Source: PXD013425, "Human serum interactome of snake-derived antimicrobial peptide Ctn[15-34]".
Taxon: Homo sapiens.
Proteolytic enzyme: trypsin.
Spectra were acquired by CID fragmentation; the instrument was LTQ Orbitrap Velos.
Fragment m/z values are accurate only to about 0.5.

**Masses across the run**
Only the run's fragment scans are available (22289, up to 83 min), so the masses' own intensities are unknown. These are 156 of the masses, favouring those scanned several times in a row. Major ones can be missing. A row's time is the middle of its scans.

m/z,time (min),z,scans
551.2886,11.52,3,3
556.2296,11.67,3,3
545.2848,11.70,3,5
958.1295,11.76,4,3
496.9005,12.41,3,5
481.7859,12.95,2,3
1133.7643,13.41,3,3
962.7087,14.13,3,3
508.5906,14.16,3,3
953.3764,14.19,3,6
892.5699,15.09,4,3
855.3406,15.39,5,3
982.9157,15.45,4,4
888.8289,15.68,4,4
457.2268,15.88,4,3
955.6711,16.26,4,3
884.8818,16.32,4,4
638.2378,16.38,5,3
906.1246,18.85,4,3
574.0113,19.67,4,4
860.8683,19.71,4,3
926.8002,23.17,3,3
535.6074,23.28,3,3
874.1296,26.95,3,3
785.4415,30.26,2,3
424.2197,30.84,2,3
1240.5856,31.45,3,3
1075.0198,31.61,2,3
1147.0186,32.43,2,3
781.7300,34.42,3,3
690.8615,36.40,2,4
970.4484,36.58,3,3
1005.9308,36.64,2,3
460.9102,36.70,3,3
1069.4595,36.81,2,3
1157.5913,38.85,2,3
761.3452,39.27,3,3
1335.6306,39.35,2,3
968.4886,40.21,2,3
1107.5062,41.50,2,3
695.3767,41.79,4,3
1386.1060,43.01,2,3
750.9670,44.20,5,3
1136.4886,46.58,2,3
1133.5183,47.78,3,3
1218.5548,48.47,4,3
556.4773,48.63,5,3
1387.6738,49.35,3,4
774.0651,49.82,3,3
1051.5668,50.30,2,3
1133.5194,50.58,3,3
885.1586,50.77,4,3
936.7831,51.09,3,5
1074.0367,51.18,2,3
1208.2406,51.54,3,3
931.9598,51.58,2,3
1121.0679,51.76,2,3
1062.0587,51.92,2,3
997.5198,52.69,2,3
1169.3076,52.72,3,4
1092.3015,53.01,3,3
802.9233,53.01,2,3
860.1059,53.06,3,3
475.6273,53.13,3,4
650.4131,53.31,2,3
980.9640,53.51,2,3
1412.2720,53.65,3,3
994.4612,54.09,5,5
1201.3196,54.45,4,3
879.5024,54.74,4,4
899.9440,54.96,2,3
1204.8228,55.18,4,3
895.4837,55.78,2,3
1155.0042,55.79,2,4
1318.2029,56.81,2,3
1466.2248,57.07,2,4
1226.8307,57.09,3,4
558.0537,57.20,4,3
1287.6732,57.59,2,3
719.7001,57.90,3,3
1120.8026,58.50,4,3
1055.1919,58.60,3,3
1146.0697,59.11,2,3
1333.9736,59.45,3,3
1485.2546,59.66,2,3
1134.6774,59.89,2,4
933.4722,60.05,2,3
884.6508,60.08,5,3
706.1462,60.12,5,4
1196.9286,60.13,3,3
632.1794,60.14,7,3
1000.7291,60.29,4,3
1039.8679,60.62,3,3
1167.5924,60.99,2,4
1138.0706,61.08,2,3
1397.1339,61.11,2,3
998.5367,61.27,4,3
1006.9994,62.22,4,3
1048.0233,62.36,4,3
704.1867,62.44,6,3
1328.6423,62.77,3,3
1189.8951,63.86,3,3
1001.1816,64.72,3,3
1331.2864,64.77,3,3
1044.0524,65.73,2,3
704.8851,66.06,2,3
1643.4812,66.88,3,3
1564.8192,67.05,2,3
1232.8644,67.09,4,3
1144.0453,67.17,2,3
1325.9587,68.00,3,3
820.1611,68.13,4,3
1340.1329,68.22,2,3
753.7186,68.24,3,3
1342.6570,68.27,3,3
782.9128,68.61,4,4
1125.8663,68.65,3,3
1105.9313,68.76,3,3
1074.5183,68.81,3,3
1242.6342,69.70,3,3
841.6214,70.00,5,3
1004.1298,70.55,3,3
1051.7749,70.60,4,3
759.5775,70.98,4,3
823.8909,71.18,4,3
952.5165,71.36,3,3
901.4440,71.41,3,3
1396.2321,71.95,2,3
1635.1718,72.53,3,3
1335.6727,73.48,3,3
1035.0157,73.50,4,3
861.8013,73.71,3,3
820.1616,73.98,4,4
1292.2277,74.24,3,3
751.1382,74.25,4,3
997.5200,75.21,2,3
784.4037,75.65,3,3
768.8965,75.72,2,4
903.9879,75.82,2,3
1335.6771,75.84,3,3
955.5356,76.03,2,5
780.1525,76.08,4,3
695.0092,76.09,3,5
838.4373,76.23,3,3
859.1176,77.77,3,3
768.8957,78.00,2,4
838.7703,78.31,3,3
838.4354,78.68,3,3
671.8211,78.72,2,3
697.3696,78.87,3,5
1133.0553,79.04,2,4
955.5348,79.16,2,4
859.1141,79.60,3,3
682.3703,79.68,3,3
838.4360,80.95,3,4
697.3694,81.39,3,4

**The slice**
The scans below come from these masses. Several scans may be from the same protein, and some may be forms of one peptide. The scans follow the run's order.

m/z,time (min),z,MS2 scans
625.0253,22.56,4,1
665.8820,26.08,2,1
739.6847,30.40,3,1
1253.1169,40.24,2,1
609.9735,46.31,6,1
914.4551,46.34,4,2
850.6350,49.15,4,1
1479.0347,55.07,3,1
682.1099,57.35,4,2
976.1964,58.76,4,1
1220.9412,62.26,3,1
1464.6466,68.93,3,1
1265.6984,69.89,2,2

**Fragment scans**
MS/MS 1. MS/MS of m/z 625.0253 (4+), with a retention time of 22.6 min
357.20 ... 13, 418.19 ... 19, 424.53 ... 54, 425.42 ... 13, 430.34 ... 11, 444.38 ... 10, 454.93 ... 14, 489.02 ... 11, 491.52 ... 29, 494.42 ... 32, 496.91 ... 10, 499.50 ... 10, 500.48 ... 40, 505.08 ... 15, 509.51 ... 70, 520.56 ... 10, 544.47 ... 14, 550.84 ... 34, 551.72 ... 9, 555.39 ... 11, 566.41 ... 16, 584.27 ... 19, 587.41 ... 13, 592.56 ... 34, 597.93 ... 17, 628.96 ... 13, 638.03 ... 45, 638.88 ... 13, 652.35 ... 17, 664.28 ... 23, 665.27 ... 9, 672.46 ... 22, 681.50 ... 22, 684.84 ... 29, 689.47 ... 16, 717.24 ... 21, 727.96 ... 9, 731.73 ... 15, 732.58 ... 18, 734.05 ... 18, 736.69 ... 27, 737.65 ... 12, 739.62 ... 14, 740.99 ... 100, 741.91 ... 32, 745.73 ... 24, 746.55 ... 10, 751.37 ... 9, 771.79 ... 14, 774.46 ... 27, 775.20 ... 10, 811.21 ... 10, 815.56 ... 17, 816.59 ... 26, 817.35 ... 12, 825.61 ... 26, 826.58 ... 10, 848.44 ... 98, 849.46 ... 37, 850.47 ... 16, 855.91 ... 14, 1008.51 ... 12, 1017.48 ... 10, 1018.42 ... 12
Suggested sequence: GKRPYQEGTPC[Carbamidomethyl]SQC[Carbamidomethyl]PSGYHC[Carbamidomethyl]K
Reliability: confident, 99%
From: Peptidase inhibitor 16 (PI16, Q6UXB8)
Fragment matches:
| m/z | ion |
|---|---|
| 740.99 | y(12)^2 |
| 848.44 | y(7) |
| 509.51 | b(9)^2 |
| 638.03 | b(11)^2 |
| 849.46 | y(7) 13C |
| 550.84 | b(14)^3 |
| 494.42 | y(12)^3 |
| 825.61 | b(14)^2 |
| 664.28 | y(5) |
| 681.50 | b(12)^2 |
| 1008.51 | y(8) |
| 430.34 | b(7)^2 |
| 444.38 | y(3) |
| 1017.48 | b(9) |
| 665.27 | y(5) 13C |
| 751.37 | y(6) |

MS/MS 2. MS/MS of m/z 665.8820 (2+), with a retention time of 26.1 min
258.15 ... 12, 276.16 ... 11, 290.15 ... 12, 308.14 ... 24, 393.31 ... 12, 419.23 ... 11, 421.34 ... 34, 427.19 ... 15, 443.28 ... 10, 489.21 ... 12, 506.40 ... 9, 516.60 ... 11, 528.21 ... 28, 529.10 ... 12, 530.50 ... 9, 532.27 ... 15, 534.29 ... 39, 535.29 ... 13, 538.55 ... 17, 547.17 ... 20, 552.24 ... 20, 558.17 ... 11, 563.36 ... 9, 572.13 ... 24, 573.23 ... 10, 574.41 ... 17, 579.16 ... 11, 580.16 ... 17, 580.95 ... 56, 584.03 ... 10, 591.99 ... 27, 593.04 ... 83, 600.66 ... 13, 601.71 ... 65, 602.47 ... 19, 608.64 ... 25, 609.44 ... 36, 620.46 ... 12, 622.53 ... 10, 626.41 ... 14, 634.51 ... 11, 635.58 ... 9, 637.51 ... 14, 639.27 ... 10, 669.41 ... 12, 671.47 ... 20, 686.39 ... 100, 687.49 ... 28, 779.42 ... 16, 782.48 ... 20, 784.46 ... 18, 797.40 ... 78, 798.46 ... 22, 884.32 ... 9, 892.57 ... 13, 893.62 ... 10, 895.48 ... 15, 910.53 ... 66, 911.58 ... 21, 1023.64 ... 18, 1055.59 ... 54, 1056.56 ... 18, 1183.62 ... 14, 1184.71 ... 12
Suggested sequence: LGHLLHIRDEK
Reliability: confident, 99%
From: Phosphatidylinositol-glycan-specific phospholipase D (GPLD1, P80108)
Fragment matches:
| m/z | ion |
|---|---|
| 593.04 | b(10)^2 |
| 797.40 | y(6) |
| 910.53 | y(7) |
| 580.95 | y(9)^2 |
| 1055.59 | b(9) |
| 534.29 | b(5) |
| 609.44 | y(10)^2 |
| 421.34 | b(4) |
| 308.14 | b(3) |
| 798.46 | y(6) 13C |
| 911.58 | y(7) 13C |
| 547.17 | y(4) |
| 671.47 | b(6) |
| 1023.64 | y(8) |
| 784.46 | b(7) |
| 1056.56 | b(9) 13C |
| 779.42 | y(6)-H2O |
| 535.29 | b(5) 13C |
| 258.15 | y(2)-H2O |
| 290.15 | b(3)-H2O |
| 276.16 | y(2) |

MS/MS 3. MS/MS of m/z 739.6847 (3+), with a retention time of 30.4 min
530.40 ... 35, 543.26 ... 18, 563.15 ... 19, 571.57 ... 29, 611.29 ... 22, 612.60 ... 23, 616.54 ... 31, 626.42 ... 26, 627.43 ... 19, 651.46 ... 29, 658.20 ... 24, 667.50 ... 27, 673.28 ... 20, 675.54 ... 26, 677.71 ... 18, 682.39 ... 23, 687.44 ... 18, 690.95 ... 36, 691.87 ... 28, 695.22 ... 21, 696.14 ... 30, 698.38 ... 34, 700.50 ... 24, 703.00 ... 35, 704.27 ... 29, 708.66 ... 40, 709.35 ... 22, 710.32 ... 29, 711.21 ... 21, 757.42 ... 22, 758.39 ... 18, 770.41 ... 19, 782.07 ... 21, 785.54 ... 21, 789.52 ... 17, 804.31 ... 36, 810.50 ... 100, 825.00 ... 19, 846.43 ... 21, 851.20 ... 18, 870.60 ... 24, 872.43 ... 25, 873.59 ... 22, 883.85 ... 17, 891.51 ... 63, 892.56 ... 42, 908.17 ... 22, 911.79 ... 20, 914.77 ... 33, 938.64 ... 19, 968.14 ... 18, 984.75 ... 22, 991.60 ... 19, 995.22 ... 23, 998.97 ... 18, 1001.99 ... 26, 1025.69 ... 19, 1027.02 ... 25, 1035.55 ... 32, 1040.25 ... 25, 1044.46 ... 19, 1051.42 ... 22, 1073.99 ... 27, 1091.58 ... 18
Suggested sequence: no peptide assigned

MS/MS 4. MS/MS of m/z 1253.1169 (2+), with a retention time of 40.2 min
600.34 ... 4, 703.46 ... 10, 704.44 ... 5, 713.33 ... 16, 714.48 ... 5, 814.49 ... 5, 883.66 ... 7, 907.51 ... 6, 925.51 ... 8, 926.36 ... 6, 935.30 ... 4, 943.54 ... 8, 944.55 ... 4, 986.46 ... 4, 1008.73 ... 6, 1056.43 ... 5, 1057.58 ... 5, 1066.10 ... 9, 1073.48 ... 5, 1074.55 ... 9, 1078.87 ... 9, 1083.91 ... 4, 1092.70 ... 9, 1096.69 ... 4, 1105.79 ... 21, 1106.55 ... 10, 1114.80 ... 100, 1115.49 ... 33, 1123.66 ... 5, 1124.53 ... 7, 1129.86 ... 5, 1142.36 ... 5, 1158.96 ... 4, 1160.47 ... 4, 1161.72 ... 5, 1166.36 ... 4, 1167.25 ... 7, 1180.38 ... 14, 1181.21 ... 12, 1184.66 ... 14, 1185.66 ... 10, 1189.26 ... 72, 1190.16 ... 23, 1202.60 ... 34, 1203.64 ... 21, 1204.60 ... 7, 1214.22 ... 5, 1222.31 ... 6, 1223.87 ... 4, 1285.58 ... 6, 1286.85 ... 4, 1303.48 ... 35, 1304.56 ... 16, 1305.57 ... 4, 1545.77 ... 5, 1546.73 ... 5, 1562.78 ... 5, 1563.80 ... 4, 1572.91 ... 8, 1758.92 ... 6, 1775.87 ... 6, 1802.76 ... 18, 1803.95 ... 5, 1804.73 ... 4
Suggested sequence: WIYHLTEGSTDLRTEGRPDMK
Reliability: confident, 99%
From: Apolipoprotein M (APOM, O95445)
Fragment matches:
| m/z | ion |
|---|---|
| 1114.80 | b(19)^2 |
| 1303.48 | b(11) |
| 1202.60 | y(10) |
| 1203.64 | y(10) 13C |
| 1802.76 | b(15) |
| 1304.56 | b(11) 13C |
| 713.33 | b(5) |
| 1180.38 | b(20)^2 |
| 1184.66 | y(10)-H2O |
| 1185.66 | y(10)-H2O 13C |
| 703.46 | y(6) |
| 943.54 | b(7) |
| 925.51 | b(7)-H2O |
| 1572.91 | b(13) |
| 1775.87 | y(16)-NH3 |
| 926.36 | b(7)-H2O 13C |
| 1285.58 | b(11)-H2O |
| 1545.77 | y(14)-NH3 |
| 1546.73 | y(14)-NH3 13C |
| 1562.78 | y(14) |
| 1803.95 | b(15) 13C |
| 704.44 | y(6) 13C |
| 714.48 | b(5) 13C |
| 600.34 | b(4) |
| 1563.80 | y(14) 13C |
| 944.55 | b(7) 13C |

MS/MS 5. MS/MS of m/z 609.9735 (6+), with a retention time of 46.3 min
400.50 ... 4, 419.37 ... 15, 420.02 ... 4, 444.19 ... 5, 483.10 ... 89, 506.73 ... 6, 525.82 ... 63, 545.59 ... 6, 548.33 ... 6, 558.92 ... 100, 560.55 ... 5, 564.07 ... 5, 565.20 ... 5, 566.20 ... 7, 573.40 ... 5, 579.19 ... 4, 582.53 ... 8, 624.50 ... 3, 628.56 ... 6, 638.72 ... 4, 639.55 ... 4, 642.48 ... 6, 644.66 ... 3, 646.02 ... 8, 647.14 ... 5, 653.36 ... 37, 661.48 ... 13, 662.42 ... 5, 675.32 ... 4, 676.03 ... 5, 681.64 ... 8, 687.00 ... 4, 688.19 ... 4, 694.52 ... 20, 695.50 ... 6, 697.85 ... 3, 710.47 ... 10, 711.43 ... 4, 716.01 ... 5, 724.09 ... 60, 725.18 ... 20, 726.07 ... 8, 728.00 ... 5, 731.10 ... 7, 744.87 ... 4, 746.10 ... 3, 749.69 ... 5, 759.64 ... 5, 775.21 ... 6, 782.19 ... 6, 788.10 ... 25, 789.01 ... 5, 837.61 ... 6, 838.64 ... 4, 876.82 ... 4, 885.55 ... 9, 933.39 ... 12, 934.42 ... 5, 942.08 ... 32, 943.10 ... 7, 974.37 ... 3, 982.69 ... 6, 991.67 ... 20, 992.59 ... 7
Suggested sequence: LGWAMTSADLNQDGHGDLVVGAPGYSRPGHIHIGR
Reliability: probable, 90%
From: Phosphatidylinositol-glycan-specific phospholipase D (GPLD1, P80108)
Fragment matches:
| m/z | ion |
|---|---|
| 724.09 | y(13)^2 |
| 942.08 | b(18)^2 |
| 788.10 | y(15)^2 |
| 991.67 | b(19)^2 |
| 933.39 | b(9) |
| 885.55 | b(17)^2 |
| 934.42 | b(9) 13C |

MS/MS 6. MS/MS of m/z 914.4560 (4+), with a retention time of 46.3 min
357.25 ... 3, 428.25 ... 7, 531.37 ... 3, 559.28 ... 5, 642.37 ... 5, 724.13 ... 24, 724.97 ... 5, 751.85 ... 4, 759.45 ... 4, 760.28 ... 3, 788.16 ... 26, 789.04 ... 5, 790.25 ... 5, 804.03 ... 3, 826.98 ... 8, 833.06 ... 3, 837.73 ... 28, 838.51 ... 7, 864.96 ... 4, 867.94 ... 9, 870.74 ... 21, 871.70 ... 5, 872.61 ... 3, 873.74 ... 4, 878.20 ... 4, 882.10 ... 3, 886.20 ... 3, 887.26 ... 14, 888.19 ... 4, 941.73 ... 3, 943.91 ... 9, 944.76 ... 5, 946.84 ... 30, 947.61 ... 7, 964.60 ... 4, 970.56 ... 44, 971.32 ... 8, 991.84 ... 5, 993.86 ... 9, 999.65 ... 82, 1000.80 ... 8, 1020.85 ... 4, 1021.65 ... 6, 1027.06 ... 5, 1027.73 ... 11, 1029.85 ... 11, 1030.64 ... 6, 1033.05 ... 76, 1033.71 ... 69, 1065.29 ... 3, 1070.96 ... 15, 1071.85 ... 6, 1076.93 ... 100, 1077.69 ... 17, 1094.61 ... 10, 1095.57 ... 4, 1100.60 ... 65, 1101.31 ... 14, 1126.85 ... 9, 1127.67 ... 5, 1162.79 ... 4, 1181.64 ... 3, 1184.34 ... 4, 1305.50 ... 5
Suggested sequence: LGWAMTSADLNQDGHGDLVVGAPGYSRPGHIHIGR
Reliability: confident, 99%
From: Phosphatidylinositol-glycan-specific phospholipase D (GPLD1, P80108)
Fragment matches:
| m/z | ion |
|---|---|
| 1076.93 | y(31)^3 |
| 999.65 | y(29)^3 |
| 1033.05 | y(30)^3 |
| 1100.60 | y(32)^3 |
| 970.56 | y(28)^3 |
| 946.84 | y(27)^3 |
| 837.73 | y(16)^2 |
| 788.16 | y(15)^2 |
| 724.13 | y(13)^2 |
| 870.74 | y(25)^3 |
| 887.26 | y(17)^2 |
| 1029.85 | y(20)^2 |
| 943.91 | y(18)^2 |
| 1126.85 | y(22)^2 |
| 428.25 | b(4) |
| 559.28 | b(5) |
| 642.37 | b(6)-H2O |
| 1184.34 | y(23)^2 |
| 759.45 | y(14)^2 |
| 357.25 | b(3) |

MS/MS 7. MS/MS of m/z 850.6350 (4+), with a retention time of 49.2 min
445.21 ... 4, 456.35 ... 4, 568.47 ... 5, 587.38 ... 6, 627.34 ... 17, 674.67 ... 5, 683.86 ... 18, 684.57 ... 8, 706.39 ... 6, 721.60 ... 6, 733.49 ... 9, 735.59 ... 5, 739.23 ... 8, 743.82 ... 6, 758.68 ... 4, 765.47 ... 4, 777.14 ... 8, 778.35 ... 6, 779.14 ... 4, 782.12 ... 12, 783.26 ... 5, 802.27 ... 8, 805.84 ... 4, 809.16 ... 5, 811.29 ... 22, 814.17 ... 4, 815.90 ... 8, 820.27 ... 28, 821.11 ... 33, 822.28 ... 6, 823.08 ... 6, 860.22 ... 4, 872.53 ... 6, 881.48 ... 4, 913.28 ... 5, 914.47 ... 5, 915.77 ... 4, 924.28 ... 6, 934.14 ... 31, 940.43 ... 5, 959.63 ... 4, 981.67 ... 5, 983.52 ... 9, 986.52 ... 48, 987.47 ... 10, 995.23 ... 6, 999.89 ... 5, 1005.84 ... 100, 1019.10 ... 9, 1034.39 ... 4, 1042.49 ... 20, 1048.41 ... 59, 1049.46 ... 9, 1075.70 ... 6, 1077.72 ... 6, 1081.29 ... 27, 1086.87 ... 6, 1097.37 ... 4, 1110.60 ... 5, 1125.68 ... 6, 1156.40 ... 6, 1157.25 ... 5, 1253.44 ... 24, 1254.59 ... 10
Suggested sequence: EHYNLSAATC[Carbamidomethyl]SPGQM[Oxidation]C[Carbamidomethyl]GHYTQVVWAKTER at M+2
Reliability: unlikely, 30%
From: Peptidase inhibitor 16 (PI16, Q6UXB8), if the peptide is right
Fragment matches:
| m/z | ion |
|---|---|
| 1005.84 | y(16)^2 |
| 683.86 | y(17)-H2O^3 |

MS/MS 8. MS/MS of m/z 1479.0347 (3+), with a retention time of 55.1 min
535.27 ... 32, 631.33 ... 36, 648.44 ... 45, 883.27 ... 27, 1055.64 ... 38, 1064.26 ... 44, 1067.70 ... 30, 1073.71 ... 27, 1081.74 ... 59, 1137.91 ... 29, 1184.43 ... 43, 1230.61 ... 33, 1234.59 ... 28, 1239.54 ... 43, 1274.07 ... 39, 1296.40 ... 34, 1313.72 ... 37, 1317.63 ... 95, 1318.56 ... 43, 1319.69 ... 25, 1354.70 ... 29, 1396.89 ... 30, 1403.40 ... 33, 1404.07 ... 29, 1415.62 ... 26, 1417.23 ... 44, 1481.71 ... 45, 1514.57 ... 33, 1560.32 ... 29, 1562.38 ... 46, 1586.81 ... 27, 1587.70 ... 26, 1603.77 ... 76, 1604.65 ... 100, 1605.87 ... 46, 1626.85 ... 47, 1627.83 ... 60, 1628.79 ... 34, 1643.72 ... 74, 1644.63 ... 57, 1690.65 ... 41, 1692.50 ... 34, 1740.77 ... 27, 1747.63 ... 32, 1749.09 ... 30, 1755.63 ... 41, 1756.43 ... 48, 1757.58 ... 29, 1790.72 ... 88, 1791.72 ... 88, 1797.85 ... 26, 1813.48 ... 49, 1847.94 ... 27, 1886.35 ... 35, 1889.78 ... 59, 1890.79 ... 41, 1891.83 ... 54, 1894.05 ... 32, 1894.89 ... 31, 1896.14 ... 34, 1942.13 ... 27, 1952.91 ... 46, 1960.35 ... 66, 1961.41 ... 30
Suggested sequence: INHGILYDEEKYKPFSQVPTGEVFYYSC[Carbamidomethyl]EYNFVSPSK
Reliability: probable, 90%
From: Complement factor H-related protein 1 (CFHR1, Q03591) (or a close relative)
Fragment matches:
| m/z | ion |
|---|---|
| 1317.63 | y(11) |
| 1790.72 | y(14) |
| 1791.72 | y(14) 13C |
| 1603.77 | b(13) |
| 1643.72 | y(13) |
| 1960.35 | b(32)^2 |
| 1889.78 | y(15) |
| 1081.74 | b(18)^2 |
| 1644.63 | y(13) 13C |
| 1562.38 | y(26)^2 |
| 648.44 | b(6) |
| 1184.43 | b(10) |
| 1318.56 | y(11) 13C |
| 1690.65 | y(28)^2 |
| 1755.63 | y(29)^2 |
| 1890.79 | y(15) 13C |
| 1274.07 | b(22)^2 |
| 631.33 | b(6)-NH3 |
| 1886.35 | b(31)^2 |
| 1230.61 | y(10) |
| 1403.40 | y(35)^3 |
| 1747.63 | b(29)^2 |
| 535.27 | b(5) |
| 1396.89 | b(24)^2 |
| 1137.91 | y(19)^2 |
| 1586.81 | b(13)-NH3 |
| 1942.13 | y(32)-H2O^2 |
| 1847.94 | b(15) |
| 1587.70 | b(13)-NH3 13C |

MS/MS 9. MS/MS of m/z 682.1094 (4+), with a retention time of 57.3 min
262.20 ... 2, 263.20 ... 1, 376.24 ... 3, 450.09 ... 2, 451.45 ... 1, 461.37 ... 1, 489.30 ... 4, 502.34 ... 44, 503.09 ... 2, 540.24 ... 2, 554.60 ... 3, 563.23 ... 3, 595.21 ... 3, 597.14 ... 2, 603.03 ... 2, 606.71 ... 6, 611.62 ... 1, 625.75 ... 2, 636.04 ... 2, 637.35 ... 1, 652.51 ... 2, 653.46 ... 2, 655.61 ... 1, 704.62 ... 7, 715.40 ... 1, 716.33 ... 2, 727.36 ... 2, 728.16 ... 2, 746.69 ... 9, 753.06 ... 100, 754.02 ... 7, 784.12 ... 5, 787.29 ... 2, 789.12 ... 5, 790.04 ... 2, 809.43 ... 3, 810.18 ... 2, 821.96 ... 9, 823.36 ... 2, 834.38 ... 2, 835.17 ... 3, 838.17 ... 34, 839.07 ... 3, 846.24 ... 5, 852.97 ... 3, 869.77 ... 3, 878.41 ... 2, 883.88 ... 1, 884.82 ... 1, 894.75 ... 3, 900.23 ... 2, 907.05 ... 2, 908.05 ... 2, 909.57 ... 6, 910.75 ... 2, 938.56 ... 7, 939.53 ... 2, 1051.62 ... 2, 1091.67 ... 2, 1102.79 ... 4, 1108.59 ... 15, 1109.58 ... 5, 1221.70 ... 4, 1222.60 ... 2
Suggested sequence: VYLIYGNDLGLPPVDLDLDKEAHR
Reliability: confident, 99%
From: Phosphatidylinositol-glycan-specific phospholipase D (GPLD1, P80108)
Fragment matches:
| m/z | ion |
|---|---|
| 753.06 | y(13)^2 |
| 502.34 | y(13)^3 |
| 838.17 | y(15)^2 |
| 1108.59 | b(10) |
| 746.69 | y(20)^3 |
| 821.96 | y(22)^3 |
| 938.56 | b(8) |
| 704.62 | y(12)^2 |
| 1109.58 | b(10) 13C |
| 1221.70 | b(11) |
| 489.30 | b(4) |
| 809.43 | y(14)^2 |
| 894.75 | y(16)^2 |
| 376.24 | b(3) |
| 652.51 | b(5) |
| 939.53 | b(8) 13C |
| 1222.60 | b(11) 13C |

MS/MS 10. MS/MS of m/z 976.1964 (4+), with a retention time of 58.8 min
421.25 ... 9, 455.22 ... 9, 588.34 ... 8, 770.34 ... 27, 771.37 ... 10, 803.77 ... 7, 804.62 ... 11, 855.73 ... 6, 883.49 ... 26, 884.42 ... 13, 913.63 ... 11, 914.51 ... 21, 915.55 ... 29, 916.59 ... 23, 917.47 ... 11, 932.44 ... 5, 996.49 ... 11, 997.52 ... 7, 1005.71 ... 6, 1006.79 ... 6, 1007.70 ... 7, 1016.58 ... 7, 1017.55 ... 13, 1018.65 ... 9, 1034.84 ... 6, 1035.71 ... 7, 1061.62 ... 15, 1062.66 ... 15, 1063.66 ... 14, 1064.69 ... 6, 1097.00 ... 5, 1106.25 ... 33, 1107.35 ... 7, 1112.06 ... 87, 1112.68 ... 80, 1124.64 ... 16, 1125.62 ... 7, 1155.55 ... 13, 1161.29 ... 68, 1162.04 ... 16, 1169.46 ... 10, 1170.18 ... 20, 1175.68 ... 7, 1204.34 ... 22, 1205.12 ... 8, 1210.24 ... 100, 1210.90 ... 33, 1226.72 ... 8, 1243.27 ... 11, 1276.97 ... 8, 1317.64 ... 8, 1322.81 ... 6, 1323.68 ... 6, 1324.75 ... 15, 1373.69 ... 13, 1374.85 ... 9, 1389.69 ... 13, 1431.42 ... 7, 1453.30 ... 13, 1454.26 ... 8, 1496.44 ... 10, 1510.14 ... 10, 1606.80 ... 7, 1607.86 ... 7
Suggested sequence: LC[Carbamidomethyl]FFPFVEN[Deamidated]GHSESSGQTHLEGDTVQIIC[Carbamidomethyl]NTGYR at M+1
Reliability: possible, 60%
Alternatives: LC[Carbamidomethyl]FFPFVEN[Deamidated]GHSESSGQ[Deamidated]THLEGDTVQIIC[Carbamidomethyl]NTGYR - unlikely, 30%
From: Complement factor H-related protein 1 (CFHR1, Q03591) (or a close relative)
Fragment matches, taking the likeliest candidate:
| m/z | ion |
|---|---|
| 1210.24 | y(32)^3 |
| 1112.06 | y(30)^3 |
| 1161.29 | y(31)^3 |
| 1106.25 | y(30)-H2O^3 or y(30)-NH3^3 |
| 770.34 | y(6) |
| 883.49 | y(7) |
| 1124.64 | y(9) |
| 1324.75 | y(11) |
| 1453.30 | b(26)^2 |
| 1155.55 | b(9) |
| 1373.69 | y(25)^2 |
| 884.42 | y(7) 13C |
| 996.49 | y(8) |
| 1243.27 | b(33)^3 |
| 771.37 | y(6) 13C |
| 1510.14 | b(27)^2 |
| 421.25 | b(3) |
| 1276.97 | y(23)^2 |
| 1125.62 | y(9) 13C |
| 997.52 | y(8) 13C |
| 1431.42 | y(26)^2 |

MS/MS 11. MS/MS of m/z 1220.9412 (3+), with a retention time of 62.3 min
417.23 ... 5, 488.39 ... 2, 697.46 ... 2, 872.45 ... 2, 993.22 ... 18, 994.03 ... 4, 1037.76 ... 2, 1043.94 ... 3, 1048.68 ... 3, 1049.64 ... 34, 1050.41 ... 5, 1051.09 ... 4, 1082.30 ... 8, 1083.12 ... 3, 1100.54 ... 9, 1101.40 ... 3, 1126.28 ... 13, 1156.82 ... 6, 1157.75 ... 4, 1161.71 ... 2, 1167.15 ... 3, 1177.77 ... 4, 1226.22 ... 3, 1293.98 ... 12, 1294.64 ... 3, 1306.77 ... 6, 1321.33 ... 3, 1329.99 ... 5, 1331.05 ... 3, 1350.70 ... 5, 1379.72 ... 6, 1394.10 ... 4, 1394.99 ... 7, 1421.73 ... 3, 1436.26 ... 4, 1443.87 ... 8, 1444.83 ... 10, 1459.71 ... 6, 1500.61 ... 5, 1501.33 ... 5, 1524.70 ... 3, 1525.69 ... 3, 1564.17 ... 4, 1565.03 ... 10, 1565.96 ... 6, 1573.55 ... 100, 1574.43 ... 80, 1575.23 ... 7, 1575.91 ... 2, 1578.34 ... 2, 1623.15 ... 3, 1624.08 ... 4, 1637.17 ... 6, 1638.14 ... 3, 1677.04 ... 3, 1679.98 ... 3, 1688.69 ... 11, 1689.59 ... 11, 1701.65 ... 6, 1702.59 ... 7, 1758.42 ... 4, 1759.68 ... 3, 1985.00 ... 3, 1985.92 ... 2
Suggested sequence: WVMVPMMSLHHLTIPYFRDEELSC[Carbamidomethyl]TVVELK
Reliability: confident, 99%
From: Alpha-1-antichymotrypsin (SERPINA3, P01011)
Fragment matches:
| m/z | ion |
|---|---|
| 1573.55 | y(26)^2 |
| 1049.64 | y(17)^2 |
| 993.22 | y(16)^2 |
| 1126.28 | y(28)^3 |
| 1293.98 | y(21)^2 |
| 1688.69 | y(28)^2 |
| 1444.83 | b(12)-H2O |
| 1100.54 | y(18)^2 |
| 1082.30 | y(27)^3 |
| 1701.65 | b(28)^2 |
| 1306.77 | y(11) |
| 1156.82 | y(19)^2 |
| 417.23 | b(3) |
| 1177.77 | y(10) |
| 1048.68 | y(9) |
| 1677.04 | b(14) |
| 1623.15 | y(27)^2 |
| 1524.70 | y(25)^2 |
| 1421.73 | y(12) |
| 1985.00 | y(16) |
| 488.39 | y(4) |
| 1578.34 | b(26)-H2O^2 |
| 1985.92 | y(16) 13C |

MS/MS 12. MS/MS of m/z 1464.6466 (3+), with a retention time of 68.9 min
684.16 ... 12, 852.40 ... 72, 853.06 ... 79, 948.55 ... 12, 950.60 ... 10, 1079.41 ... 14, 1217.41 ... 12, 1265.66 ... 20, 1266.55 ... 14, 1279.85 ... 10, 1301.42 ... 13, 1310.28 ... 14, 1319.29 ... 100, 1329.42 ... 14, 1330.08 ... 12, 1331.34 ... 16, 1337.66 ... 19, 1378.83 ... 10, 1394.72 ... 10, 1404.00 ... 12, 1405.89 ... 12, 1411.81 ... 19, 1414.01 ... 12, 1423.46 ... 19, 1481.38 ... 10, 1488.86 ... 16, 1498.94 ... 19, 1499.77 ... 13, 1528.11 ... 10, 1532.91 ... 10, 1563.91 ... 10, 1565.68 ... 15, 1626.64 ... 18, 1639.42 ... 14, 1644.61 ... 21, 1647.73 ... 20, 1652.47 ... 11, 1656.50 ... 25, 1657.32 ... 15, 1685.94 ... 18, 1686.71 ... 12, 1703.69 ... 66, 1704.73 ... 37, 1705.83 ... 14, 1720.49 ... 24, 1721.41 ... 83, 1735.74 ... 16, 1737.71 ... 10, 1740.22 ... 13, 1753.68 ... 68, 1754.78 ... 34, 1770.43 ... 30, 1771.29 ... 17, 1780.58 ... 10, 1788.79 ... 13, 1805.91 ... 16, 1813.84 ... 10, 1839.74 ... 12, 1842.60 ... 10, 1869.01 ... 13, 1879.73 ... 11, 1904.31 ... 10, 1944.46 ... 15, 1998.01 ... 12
Suggested sequence: GFYPSDIAVEWESSGQPENNYN[Deamidated]TTPPMLDSDGSFFLYSK at M+1
Reliability: likely, 70%
Alternatives: GFYPSDIAVEWESSGQ[Deamidated]PENNYNTTPPMLDSDGSFFLYSK at M+1 - unlikely, 10%
From: Immunoglobulin heavy constant gamma 3 (IGHG3, P01860)
Fragment matches, taking the likeliest candidate:
| m/z | ion |
|---|---|
| 1319.29 | y(23)^2 |
| 1721.41 | y(30)^2 |
| 852.40 | y(15)^2 |
| 1753.68 | b(16) |
| 1703.69 | y(15) |
| 1704.73 | y(15) 13C |
| 1754.78 | b(16) 13C |
| 1265.66 | y(11) or b(11) |
| 1735.74 | b(16)-H2O |
| 1079.41 | b(10) |
| 1998.01 | b(36)^2 |
| 948.55 | y(8) |
| 1563.91 | y(28)^2 or b(28)^2 |
| 950.60 | b(9) |
| 1394.72 | b(12) |
| 1378.83 | y(12) |

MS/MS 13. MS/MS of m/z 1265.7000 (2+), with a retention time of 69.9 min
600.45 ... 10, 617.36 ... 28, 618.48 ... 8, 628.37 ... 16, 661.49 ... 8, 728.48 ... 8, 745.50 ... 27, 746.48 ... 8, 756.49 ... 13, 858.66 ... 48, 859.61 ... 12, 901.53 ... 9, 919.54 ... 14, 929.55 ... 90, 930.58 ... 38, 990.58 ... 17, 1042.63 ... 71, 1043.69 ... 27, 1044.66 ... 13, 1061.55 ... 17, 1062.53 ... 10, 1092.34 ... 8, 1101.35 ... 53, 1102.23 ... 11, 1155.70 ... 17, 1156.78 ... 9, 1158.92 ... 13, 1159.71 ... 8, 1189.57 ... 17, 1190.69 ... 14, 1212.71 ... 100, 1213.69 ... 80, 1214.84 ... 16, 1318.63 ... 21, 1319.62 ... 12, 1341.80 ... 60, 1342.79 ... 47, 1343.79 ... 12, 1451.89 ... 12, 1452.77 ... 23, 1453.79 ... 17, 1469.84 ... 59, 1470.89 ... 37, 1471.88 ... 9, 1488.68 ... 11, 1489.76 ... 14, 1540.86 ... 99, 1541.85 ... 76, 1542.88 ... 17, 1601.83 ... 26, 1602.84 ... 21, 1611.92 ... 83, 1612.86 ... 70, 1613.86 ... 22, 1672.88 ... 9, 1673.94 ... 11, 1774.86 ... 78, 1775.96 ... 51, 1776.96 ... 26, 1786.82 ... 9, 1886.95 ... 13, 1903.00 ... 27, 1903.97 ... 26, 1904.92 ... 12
Suggested sequence: ITDKGLQYAAQEGLLALQSELLR
Reliability: confident, 99%
From: Lipopolysaccharide-binding protein (LBP, P18428)
Fragment matches:
| m/z | ion |
|---|---|
| 1212.71 | y(11) |
| 1540.86 | y(14) |
| 929.55 | y(8) |
| 1611.92 | y(15) |
| 1213.69 | y(11) 13C |
| 1774.86 | y(16) |
| 1541.85 | y(14) 13C |
| 1042.63 | y(9) |
| 1612.86 | y(15) 13C |
| 1341.80 | y(12) |
| 1469.84 | y(13) |
| 1101.35 | y(20)^2 |
| 1775.96 | y(16) 13C |
| 858.66 | y(7) |
| 1342.79 | y(12) 13C |
| 930.58 | y(8) 13C |
| 1470.89 | y(13) 13C |
| 617.36 | y(5) |
| 745.50 | y(6) |
| 1903.00 | y(17) |
| 1043.69 | y(9) 13C |
| 1601.83 | b(15) |
| 1903.97 | y(17) 13C |
| 1452.77 | y(13)-NH3 |
| 1602.84 | b(15) 13C |
| 1318.63 | b(12) |
| 1061.55 | b(10) |
| 1189.57 | b(11) |
| 1155.70 | y(10) |
| 1453.79 | y(13)-NH3 13C |
| 990.58 | b(9) |
| 628.37 | b(6) |
| 919.54 | b(8) |
| 1190.69 | b(11) 13C |
| 756.49 | b(7) |
| 1158.92 | y(21)^2 |
| 1319.62 | b(12) 13C |
| 859.61 | y(7) 13C |
| 1451.89 | y(13)-H2O |
| 1488.68 | b(14) |
| 1673.94 | b(16) 13C |
| 1062.53 | b(10) 13C |
| 1672.88 | b(16) |
| 1156.78 | y(10) 13C |
| 901.53 | b(8)-H2O |
| 728.48 | a(7) |
| 746.48 | y(6) 13C |
| 618.48 | y(5) 13C |

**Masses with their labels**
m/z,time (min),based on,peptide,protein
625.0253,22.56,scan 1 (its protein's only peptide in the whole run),GKRPYQEGTPC[Carbamidomethyl]SQC[Carbamidomethyl]PSGYHC[Carbamidomethyl]K,PI16 (rests on one peptide)
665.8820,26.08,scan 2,LGHLLHIRDEK,GPLD1
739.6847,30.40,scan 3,unknown,-
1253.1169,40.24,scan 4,WIYHLTEGSTDLRTEGRPDMK,APOM
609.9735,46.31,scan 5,LGWAMTSADLNQDGHGDLVVGAPGYSRPGHIHIGR,GPLD1
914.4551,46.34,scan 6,LGWAMTSADLNQDGHGDLVVGAPGYSRPGHIHIGR,GPLD1
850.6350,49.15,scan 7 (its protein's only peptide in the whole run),EHYNLSAATC[Carbamidomethyl]SPGQM[Oxidation]C[Carbamidomethyl]GHYTQVVWAKTER at M+2 (only a guess),"PI16, if the peptide is right (rests on one peptide)"
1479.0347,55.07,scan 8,INHGILYDEEKYKPFSQVPTGEVFYYSC[Carbamidomethyl]EYNFVSPSK,CFHR1 (or a close relative)
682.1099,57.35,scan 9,VYLIYGNDLGLPPVDLDLDKEAHR,GPLD1
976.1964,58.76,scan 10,LC[Carbamidomethyl]FFPFVEN[Deamidated]GHSESSGQTHLEGDTVQIIC[Carbamidomethyl]NTGYR at M+1 (modification uncertain),CFHR1 (or a close relative)
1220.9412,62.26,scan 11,WVMVPMMSLHHLTIPYFRDEELSC[Carbamidomethyl]TVVELK,SERPINA3
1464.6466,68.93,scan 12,GFYPSDIAVEWESSGQPENNYN[Deamidated]TTPPMLDSDGSFFLYSK at M+1 (uncertain),IGHG3
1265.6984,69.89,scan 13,ITDKGLQYAAQEGLLALQSELLR,LBP

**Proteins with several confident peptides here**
- Scans 2, 5, 6 and 9: 3 peptides of Phosphatidylinositol-glycan-specific phospholipase D (GPLD1, P80108). These scans cover residues 381-439 and 608-618 of its 840 residues.
- Scans 8 and 10: 2 peptides of Complement factor H-related protein 1 (CFHR1, Q03591). These scans cover residues 28-64 and 86-119 of its 330 residues. Each could also come from a close relative.